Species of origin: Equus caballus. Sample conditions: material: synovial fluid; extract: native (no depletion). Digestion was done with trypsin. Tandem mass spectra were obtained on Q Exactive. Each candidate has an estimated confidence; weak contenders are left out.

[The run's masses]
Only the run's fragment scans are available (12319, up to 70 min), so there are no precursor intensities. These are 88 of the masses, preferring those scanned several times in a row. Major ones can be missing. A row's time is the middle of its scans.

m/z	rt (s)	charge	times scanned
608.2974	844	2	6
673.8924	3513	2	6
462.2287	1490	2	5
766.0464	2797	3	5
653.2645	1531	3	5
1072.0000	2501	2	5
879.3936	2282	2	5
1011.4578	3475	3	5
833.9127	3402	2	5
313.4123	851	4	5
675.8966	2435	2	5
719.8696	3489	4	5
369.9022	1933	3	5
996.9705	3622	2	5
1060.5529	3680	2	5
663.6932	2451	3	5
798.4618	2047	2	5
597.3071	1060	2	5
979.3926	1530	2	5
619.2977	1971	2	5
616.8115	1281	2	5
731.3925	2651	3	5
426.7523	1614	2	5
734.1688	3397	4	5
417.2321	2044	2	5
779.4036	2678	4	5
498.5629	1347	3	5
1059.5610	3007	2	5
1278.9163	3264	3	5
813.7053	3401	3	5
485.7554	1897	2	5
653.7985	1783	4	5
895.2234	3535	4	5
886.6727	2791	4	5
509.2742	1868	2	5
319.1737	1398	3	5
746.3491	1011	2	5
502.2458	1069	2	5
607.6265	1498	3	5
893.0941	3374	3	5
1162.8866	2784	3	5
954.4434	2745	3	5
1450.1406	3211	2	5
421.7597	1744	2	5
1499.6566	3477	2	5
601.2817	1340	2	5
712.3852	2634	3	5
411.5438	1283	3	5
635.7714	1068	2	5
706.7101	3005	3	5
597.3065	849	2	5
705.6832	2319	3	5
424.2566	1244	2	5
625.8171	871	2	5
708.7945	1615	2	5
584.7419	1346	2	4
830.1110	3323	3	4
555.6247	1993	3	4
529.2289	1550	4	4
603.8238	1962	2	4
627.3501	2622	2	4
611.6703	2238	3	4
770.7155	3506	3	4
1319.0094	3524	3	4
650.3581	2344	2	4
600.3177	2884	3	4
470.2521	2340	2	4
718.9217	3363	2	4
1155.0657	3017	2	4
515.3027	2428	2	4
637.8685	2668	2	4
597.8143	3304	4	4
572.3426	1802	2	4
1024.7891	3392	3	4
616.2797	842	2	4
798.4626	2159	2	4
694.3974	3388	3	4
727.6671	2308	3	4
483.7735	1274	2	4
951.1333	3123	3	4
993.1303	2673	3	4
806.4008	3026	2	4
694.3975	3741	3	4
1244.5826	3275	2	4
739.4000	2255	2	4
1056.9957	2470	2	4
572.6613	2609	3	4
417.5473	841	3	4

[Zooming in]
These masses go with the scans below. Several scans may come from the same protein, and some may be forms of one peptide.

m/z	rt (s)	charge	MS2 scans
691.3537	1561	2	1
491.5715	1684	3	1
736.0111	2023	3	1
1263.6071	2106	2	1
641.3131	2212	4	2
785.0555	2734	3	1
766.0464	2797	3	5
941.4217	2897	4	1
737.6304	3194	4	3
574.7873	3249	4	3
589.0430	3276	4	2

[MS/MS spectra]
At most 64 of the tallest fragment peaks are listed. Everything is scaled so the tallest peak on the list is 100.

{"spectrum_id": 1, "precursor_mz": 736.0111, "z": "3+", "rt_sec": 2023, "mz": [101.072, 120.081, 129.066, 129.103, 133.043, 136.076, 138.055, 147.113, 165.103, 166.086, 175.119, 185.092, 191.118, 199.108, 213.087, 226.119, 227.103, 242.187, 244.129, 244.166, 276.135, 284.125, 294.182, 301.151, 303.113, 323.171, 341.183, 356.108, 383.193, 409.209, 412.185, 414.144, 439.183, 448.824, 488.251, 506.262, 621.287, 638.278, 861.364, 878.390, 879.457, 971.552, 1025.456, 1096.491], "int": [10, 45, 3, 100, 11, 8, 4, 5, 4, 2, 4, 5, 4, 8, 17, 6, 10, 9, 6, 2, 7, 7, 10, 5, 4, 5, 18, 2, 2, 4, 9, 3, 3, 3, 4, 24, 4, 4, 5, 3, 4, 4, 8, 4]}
Peaks accounted for:
y1 +F: 166.09
y2 +K: 294.18
y3 +D: 409.21
y4 +P: 506.26
y5 +D: 621.29
y7 +QE: 878.39
y8 +F: 1025.46
y9 +A: 1096.49
b2 +LK: 242.19
b8: 879.46
y4-H2O: 488.25
y7-NH3: 861.36
int PDA: 284.13
int C[+57.0215]AA: 303.11
int PDK: 341.18
int PDAQ: 412.19
int PEPD: 439.18
int PEPDAQ: 638.28
imm Q: 101.07
imm F: 120.08
imm C(cam): 133.04
Proposed sequence: LKPEPDAQC[+57.0215]AAFQEDPDKF (near certain, 99%)
From: Albumin (ALB, P35747)

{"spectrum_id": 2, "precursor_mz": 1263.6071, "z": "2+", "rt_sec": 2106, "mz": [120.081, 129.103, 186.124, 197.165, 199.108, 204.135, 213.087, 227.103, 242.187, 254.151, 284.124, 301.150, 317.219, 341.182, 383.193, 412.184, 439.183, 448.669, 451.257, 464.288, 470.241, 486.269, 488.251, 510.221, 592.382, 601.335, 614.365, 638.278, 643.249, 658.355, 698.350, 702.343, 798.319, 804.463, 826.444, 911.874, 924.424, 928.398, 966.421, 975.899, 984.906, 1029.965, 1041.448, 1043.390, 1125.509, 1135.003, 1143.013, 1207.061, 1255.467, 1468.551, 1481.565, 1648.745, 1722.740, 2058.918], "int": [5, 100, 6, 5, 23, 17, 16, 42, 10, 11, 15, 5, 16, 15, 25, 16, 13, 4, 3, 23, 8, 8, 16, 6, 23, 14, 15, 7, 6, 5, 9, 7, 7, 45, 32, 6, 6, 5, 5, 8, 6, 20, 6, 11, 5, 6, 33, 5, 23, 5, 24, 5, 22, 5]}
Peaks accounted for:
y2 +GK: 204.14
y3 +L: 317.22
y4 +F: 464.29
y5 +K: 592.38
y7 +PD: 804.46
y18: 2058.92
y18++: 1029.97
y20++ +PE: 1143.01
y21++ +K: 1207.06
b2 +LK: 242.19
b6: 702.34
b15: 1722.74
y1-H2O: 129.10
y2-H2O: 186.12
b4-NH3: 451.26
int PDK: 341.18
int PDKF: 488.25
int PDKFL: 601.34
int PDKFLG: 658.36
imm F: 120.08
Proposed sequence: LKPEPDAQC[+57.0215]AAFQEDPDKFLGK + a sodium ion in place of a proton (+21.982 Da) (site open) (toss-up, 40%)
From: Albumin (ALB, P35747), if the peptide is right

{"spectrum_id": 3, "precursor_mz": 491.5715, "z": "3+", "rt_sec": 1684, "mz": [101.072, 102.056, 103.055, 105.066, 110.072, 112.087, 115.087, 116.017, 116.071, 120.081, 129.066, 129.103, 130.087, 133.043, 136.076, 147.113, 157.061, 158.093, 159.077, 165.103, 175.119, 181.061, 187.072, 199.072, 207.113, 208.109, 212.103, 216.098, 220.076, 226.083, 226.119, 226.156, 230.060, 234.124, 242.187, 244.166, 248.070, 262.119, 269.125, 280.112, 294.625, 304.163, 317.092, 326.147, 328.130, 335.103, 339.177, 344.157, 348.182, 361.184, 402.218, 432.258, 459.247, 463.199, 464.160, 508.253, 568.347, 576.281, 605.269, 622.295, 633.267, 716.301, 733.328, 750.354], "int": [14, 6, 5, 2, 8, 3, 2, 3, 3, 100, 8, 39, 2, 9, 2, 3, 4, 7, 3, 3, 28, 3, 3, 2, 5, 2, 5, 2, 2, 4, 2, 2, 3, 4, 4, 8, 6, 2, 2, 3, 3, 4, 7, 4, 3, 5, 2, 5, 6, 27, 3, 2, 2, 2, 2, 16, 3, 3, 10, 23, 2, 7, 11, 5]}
Peaks accounted for:
y1 +R: 175.12
y2 +E: 304.16
y3 +G: 361.18
y4 +F: 508.25
y5 +N: 622.30
y6 +Q: 750.35
b2 +LK: 242.19
b3 +C[+57.0215]: 402.22
b5 +SS: 576.28
y1-NH3: 158.09
y3-NH3: 344.16
y5-NH3: 605.27
y6-NH3: 733.33
int GE-CO: 159.08
int GE: 187.07
int C[+57.0215]S-CO: 220.08
int C[+57.0215]S-H2O: 230.06
int NF-CO: 234.12
int C[+57.0215]S: 248.07
int NF: 262.12
int C[+57.0215]SS-H2O: 317.09
int C[+57.0215]SS: 335.10
int KC[+57.0215]SS: 463.20
imm Q: 101.07
imm E: 102.06
imm R-NH3: 112.09
imm F: 120.08
imm C(cam): 133.04
Proposed sequence: LKC[+57.0215]SSFQNFGER (near certain, 99%)
From: Albumin (ALB, P35747)

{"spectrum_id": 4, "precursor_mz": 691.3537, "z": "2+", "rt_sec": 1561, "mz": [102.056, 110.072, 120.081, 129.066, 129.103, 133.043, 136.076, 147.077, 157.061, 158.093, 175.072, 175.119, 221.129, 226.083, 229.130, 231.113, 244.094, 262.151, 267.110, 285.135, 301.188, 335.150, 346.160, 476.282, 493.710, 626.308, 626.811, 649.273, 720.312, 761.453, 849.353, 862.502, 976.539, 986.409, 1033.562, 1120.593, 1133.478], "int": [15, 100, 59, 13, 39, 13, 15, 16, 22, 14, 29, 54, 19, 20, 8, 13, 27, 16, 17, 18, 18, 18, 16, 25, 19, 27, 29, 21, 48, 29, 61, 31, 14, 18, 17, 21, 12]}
Peaks accounted for:
y1 +R: 175.12
y2 +S: 262.15
y4 +TI: 476.28
y7 +ATL: 761.45
y8 +T: 862.50
y9 +N: 976.54
y10 +G: 1033.56
y11 +S: 1120.59
b2 +SS: 175.07
y1-NH3: 158.09
b2-H2O: 157.06
b3-H2O: 244.09
a2: 147.08
Proposed sequence: SSSSGNTATLTISR (near certain, 99%)
From: Ig-like domain-containing protein (A0A3Q2I2H1)

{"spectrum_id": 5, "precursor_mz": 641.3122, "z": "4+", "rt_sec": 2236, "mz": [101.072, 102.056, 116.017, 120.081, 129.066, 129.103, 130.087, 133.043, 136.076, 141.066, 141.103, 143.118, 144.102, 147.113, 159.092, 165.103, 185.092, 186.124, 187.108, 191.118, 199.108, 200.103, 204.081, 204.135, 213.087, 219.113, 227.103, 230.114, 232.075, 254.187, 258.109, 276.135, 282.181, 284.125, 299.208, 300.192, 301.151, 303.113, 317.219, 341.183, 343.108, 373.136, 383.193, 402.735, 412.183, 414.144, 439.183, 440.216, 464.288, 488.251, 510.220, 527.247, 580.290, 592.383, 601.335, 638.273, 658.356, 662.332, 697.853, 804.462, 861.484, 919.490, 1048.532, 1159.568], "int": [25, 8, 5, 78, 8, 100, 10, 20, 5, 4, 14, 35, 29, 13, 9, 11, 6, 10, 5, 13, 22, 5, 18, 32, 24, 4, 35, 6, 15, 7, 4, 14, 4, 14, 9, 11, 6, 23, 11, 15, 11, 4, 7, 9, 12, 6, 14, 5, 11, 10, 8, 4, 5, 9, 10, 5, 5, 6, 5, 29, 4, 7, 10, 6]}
Peaks accounted for:
y1 +K: 147.11
y2 +G: 204.14
y3 +L: 317.22
y4 +F: 464.29
y5 +K: 592.38
y7 +PD: 804.46
y7++: 402.74
y8 +D: 919.49
y9 +E: 1048.53
y11++ +FQ: 662.33
y12++ +A: 697.85
b2 +LK[+58.0055]: 300.19
y1-H2O: 129.10
y1-NH3: 130.09
y2-H2O: 186.12
y2-NH3: 187.11
y3-H2O: 299.21
y10-NH3: 1159.57
y10-NH3++: 580.29
b2-H2O: 282.18
int PDA: 284.13
int C[+57.0215]AA: 303.11
int PDK: 341.18
int QED: 373.14
int PDAQ: 412.18
int PEPD: 439.18
int PDKF: 488.25
int PEPDA: 510.22
int PDKFL: 601.34
int PDKFLG: 658.36
imm Q: 101.07
imm E: 102.06
imm F: 120.08
imm C(cam): 133.04
Proposed sequence: LK[+58.0055]PEPDAQC[+57.0215]AAFQEDPDKFLGK (likely, 70%)
From: Albumin (ALB, P35747), if the peptide is right

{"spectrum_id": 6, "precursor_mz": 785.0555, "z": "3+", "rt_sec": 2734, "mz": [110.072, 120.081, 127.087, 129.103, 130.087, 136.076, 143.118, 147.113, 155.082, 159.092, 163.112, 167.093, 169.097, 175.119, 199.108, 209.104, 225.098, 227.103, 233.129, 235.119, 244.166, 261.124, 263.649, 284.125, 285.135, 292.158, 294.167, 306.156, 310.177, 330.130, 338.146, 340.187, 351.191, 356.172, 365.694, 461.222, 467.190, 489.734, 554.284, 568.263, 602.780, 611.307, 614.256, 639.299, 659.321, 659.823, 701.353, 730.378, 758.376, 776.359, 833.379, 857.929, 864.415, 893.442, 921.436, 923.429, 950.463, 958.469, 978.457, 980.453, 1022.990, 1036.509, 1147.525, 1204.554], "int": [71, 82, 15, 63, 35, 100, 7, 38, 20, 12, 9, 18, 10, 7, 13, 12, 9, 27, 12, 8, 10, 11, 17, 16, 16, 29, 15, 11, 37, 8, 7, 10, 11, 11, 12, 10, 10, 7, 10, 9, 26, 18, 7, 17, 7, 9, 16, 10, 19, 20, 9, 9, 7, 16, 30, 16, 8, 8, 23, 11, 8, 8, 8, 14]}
Peaks accounted for:
y1 +K: 147.11
y2 +Y: 310.18
y4 +EE: 568.26
y5 +A: 639.30
y6 +H: 776.36
y7 +F: 923.43
y8 +L: 1036.51
b2 +RH[+57.0215]: 351.19
b4 +PY: 611.31
b4++: 306.16
b5 +F: 758.38
b6 +Y: 921.44
b6++: 461.22
b7 +G: 978.46
b7++: 489.73
b9 +PE: 1204.55
b9++: 602.78
b10++ +L: 659.32
b13++ +LFH: 857.93
b14++ +A: 893.44
y1-H2O: 129.10
y1-NH3: 130.09
b2-H2O++: 167.09
a5: 730.38
a7: 950.46
int GP-CO: 127.09
int GP: 155.08
int PE-CO: 199.11
int HA: 209.10
int PE: 227.10
int PY-CO: 233.13
int PY: 261.12
int GPE: 284.13
int FH: 285.14
int AEE: 330.13
int HAE: 338.15
int PEL: 340.19
int FHA: 356.17
int HAEE: 467.19
imm H: 110.07
imm F: 120.08
imm Y: 136.08
b10++ M+1: 659.82
Proposed sequence: RH[+57.0215]PYFYGPELLFHAEEYK (toss-up, 40%) or [+57.0215]-RHPYFYGPELLFHAEEYK (long shot, 30%)
The fragments leave the site open.
From: Albumin (ALB, P35747), if the peptide is right

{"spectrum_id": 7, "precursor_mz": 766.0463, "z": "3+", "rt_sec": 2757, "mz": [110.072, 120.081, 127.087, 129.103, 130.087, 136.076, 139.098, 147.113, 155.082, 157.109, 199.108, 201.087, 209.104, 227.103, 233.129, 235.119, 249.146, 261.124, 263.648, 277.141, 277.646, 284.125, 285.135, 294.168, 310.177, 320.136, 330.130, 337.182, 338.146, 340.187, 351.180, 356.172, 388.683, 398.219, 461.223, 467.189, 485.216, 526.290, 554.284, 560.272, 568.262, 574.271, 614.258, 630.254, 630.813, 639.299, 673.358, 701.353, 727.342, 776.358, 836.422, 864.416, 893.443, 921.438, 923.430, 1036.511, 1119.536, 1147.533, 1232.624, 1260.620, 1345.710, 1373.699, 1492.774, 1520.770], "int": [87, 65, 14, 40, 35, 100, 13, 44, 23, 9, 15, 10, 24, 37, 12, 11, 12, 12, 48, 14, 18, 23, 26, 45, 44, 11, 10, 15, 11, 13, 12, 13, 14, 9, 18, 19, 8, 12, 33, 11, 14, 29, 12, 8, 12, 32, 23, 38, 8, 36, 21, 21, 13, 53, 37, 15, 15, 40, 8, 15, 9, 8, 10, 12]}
Peaks accounted for:
y1 +K: 147.11
y2 +Y: 310.18
y4 +EE: 568.26
y5 +A: 639.30
y6 +H: 776.36
y6++: 388.68
y7 +F: 923.43
y8 +L: 1036.51
b2 +RH: 294.17
b4 +PY: 554.28
b4++: 277.65
b5 +F: 701.35
b5++: 351.18
b6 +Y: 864.42
b7 +G: 921.44
b7++: 461.22
b9 +PE: 1147.53
b9++: 574.27
b10 +L: 1260.62
b10++: 630.81
b11 +L: 1373.70
b12 +F: 1520.77
y1-H2O: 129.10
y1-NH3: 130.09
b2-NH3: 277.14
a4: 526.29
a5: 673.36
a6: 836.42
a7: 893.44
a9: 1119.54
a10: 1232.62
a11: 1345.71
a12: 1492.77
int GP-CO: 127.09
int GP: 155.08
int PE-CO: 199.11
int AE: 201.09
int HA: 209.10
int PE: 227.10
int PY-CO: 233.13
int HP: 235.12
int PY: 261.12
int GPE: 284.13
int FH: 285.14
int HAE-H2O: 320.14
int AEE: 330.13
int HAE: 338.15
int PEL: 340.19
int FHA: 356.17
int LFH: 398.22
int HAEE: 467.19
int FHAE: 485.22
imm H: 110.07
imm F: 120.08
imm Y: 136.08
Proposed sequence: RHPYFYGPELLFHAEEYK (near certain, 99%)
From: Albumin (ALB, P35747)

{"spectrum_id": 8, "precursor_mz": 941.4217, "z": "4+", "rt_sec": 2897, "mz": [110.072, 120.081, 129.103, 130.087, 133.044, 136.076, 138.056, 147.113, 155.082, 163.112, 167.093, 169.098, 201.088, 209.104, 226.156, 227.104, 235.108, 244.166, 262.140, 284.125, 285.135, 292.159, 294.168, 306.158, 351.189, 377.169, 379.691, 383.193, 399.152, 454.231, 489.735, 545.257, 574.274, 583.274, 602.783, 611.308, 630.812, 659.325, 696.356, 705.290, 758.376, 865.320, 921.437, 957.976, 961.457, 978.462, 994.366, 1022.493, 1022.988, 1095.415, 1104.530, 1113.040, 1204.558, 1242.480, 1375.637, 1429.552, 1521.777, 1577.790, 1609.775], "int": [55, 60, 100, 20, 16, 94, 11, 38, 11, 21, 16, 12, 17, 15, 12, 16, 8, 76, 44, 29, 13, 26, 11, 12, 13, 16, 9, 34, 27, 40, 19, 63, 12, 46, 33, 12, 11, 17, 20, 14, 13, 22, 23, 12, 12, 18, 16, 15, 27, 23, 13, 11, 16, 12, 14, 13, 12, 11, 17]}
Peaks accounted for:
y1 +K: 147.11
y2 +D: 262.14
y3 +D: 377.17
y5 +PA: 545.26
y6 +C[+57.0215]: 705.29
y7 +C[+57.0215]: 865.32
y8 +E: 994.37
y9 +T: 1095.42
y10 +F: 1242.48
b2 +[+57.0215]-RH: 351.19
b4 +PY: 611.31
b4++: 306.16
b5 +F: 758.38
b5++: 379.69
b6 +Y: 921.44
b7 +G: 978.46
b7++: 489.74
b9 +PE: 1204.56
b9++: 602.78
b10++ +L: 659.33
b12 +LF: 1577.79
b15++ +HAE: 957.98
b16++ +E: 1022.49
y1-H2O: 129.10
y1-NH3: 130.09
b2-H2O++: 167.09
int GP: 155.08
int PA: 169.10
int AE: 201.09
int HA: 209.10
int PE: 227.10
int GPE: 284.13
int FH: 285.14
int PADD: 399.15
imm H: 110.07
imm F: 120.08
imm C(cam): 133.04
imm Y: 136.08
b16++ M+1: 1022.99
Proposed sequence: [+57.0215]-RHPYFYGPELLFHAEEYKADFTEC[+57.0215]C[+57.0215]PADDK (toss-up, 50%) or RH[+57.0215]PYFYGPELLFHAEEYKADFTEC[+57.0215]C[+57.0215]PADDK (long shot, 20%)
The fragments leave the site open.
From: Albumin (ALB, P35747), if the peptide is right

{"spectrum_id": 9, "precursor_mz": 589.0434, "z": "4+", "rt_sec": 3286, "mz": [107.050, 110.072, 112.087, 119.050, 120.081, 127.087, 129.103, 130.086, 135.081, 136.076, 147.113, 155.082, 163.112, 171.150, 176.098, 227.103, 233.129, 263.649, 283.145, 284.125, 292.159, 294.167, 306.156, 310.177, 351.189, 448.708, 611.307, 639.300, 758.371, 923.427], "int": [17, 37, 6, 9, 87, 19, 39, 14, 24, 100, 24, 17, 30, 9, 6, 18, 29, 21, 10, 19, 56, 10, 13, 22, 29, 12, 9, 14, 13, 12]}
Peaks accounted for:
y1 +K: 147.11
y2 +Y: 310.18
y5 +AEE: 639.30
y7 +FH: 923.43
b2 +[+57.0215]-RH: 351.19
b2++: 176.10
b4 +PY: 611.31
b4++: 306.16
b5 +F: 758.37
y1-H2O: 129.10
y1-NH3: 130.09
int GP-CO: 127.09
int GP: 155.08
int PE: 227.10
int GPE: 284.13
imm H: 110.07
imm R-NH3: 112.09
imm F: 120.08
imm Y: 136.08
Proposed sequence: [+57.0215]-RHPYFYGPELLFHAEEYK (long shot, 30%) or RH[+57.0215]PYFYGPELLFHAEEYK (long shot, 5%)
The fragments leave the site open.
From: Albumin (ALB, P35747), if the peptide is right

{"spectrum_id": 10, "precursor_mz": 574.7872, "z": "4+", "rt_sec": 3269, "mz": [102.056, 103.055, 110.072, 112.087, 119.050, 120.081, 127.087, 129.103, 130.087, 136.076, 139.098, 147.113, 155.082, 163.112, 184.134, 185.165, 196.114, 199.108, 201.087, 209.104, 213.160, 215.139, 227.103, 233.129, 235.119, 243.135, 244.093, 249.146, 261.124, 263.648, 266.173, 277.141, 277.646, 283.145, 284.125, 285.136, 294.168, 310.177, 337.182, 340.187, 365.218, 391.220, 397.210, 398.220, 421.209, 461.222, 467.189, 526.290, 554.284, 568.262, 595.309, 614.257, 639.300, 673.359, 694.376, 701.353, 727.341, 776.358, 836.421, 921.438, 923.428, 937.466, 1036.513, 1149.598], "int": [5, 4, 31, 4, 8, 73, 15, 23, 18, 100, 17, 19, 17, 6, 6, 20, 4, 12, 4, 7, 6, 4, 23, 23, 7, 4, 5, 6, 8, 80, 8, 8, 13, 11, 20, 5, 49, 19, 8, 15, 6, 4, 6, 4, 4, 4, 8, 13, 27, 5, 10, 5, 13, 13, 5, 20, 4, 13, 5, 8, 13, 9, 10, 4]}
The same neutral mass as scan 7, at another charge, but 9 min later. Shared peaks include scan 7's b7++, y1, y2, y4, y5, y6, y7 and y8.
Peaks accounted for:
y1 +K: 147.11
y2 +Y: 310.18
y4 +EE: 568.26
y5 +A: 639.30
y6 +H: 776.36
y7 +F: 923.43
y8 +L: 1036.51
y9 +L: 1149.60
b2 +RH: 294.17
b3 +P: 391.22
b3++: 196.11
b4 +Y: 554.28
b4++: 277.65
b5 +F: 701.35
b7 +YG: 921.44
b7++: 461.22
y1-H2O: 129.10
y1-NH3: 130.09
y3-H2O: 421.21
b2-NH3: 277.14
a2: 266.17
a4: 526.29
a5: 673.36
int GP-CO: 127.09
int GP: 155.08
int PE-CO: 199.11
int AE: 201.09
int HA: 209.10
int EL-CO: 215.14
int PE: 227.10
int PY-CO: 233.13
int HP: 235.12
int EL: 243.14
int PY: 261.12
int GPE: 284.13
int FH: 285.14
int PEL: 340.19
int GPEL: 397.21
int LFH: 398.22
int HAEE: 467.19
imm E: 102.06
imm H: 110.07
imm R-NH3: 112.09
imm F: 120.08
imm Y: 136.08
Proposed sequence: RHPYFYGPELLFHAEEYK (near certain, 99%)
From: Albumin (ALB, P35747)

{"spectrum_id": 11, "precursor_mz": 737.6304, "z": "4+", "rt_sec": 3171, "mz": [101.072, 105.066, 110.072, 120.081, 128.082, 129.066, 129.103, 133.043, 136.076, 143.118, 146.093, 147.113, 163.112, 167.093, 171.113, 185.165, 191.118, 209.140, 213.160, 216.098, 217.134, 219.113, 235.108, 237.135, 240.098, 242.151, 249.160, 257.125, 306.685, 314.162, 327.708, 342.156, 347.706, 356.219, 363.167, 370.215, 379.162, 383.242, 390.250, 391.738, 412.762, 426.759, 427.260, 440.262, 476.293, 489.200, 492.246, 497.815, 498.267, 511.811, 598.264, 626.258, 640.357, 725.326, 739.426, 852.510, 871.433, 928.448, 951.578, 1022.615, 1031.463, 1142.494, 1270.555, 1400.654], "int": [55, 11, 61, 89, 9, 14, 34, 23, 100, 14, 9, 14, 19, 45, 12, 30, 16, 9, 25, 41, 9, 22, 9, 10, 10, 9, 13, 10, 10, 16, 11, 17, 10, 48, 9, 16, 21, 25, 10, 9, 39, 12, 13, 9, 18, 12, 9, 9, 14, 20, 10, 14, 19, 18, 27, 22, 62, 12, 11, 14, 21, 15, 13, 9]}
Peaks accounted for:
y1 +K: 147.11
y3 +HV: 383.24
y4 +D: 498.27
y5++ +E: 314.16
y7 +PF: 871.43
y8 +C[+57.0215]: 1031.46
y11 +LQQ: 1400.65
b2 +H[+57.0215]F: 342.16
b5 +KGL: 640.36
b6 +V: 739.43
b6++: 370.22
b7 +L: 852.51
b7++: 426.76
b8 +V: 951.58
b8++: 476.29
b9 +A: 1022.62
b9++: 511.81
y1-H2O: 129.10
y9-NH3: 1142.49
y10-NH3: 1270.56
a1: 167.09
int GL-CO: 143.12
int GL: 171.11
int LV-CO: 185.17
int AF-CO: 191.12
int HV-CO: 209.14
int LV: 213.16
int SQ: 216.10
int AF: 219.11
int FS: 235.11
int HV: 237.14
int LQ: 242.15
int QQ: 257.13
int FSQ: 363.17
int SQY: 379.16
int PFED: 489.20
int SQYL: 492.25
int PFEDH: 626.26
int PFEDHV: 725.33
imm Q: 101.07
imm H: 110.07
imm F: 120.08
imm C(cam): 133.04
imm Y: 136.08
b7++ M+1: 427.26
Proposed sequence: H[+57.0215]FKGLVLVAFSQYLQQC[+57.0215]PFEDHVK (toss-up, 60%) or [+57.0215]-HFKGLVLVAFSQYLQQC[+57.0215]PFEDHVK (long shot, 10%)
The fragments leave the site open.
From: Albumin (ALB, P35747), if the peptide is right

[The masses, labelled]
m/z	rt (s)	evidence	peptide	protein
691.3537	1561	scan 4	SSSSGNTATLTISR	Ig-like domain-containing protein (A0A3Q2I2H1)
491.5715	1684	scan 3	LKC[+57.0215]SSFQNFGER	ALB
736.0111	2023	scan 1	LKPEPDAQC[+57.0215]AAFQEDPDKF	ALB
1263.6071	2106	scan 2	LKPEPDAQC[+57.0215]AAFQEDPDKFLGK + a sodium ion in place of a proton (+21.982 Da) (site open) (only a guess)	ALB, if the peptide is right
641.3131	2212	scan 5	LK[+58.0055]PEPDAQC[+57.0215]AAFQEDPDKFLGK (uncertain)	ALB, if the peptide is right
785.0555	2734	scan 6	RH[+57.0215]PYFYGPELLFHAEEYK (only a guess)	ALB, if the peptide is right
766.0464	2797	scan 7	RHPYFYGPELLFHAEEYK	ALB
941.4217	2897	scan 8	[+57.0215]-RHPYFYGPELLFHAEEYKADFTEC[+57.0215]C[+57.0215]PADDK (uncertain)	ALB, if the peptide is right
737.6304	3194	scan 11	H[+57.0215]FKGLVLVAFSQYLQQC[+57.0215]PFEDHVK (uncertain)	ALB, if the peptide is right
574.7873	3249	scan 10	RHPYFYGPELLFHAEEYK	ALB
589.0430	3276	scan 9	[+57.0215]-RHPYFYGPELLFHAEEYK (only a guess)	ALB, if the peptide is right

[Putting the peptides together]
- Scans 1, 3, 7 and 10: 3 peptides of Albumin (ALB, P35747). These scans cover residues 139-157, 168-185 and 221-232 of its 607 residues. Scans 2, 5, 6, 8, 9 and 11 may belong here too.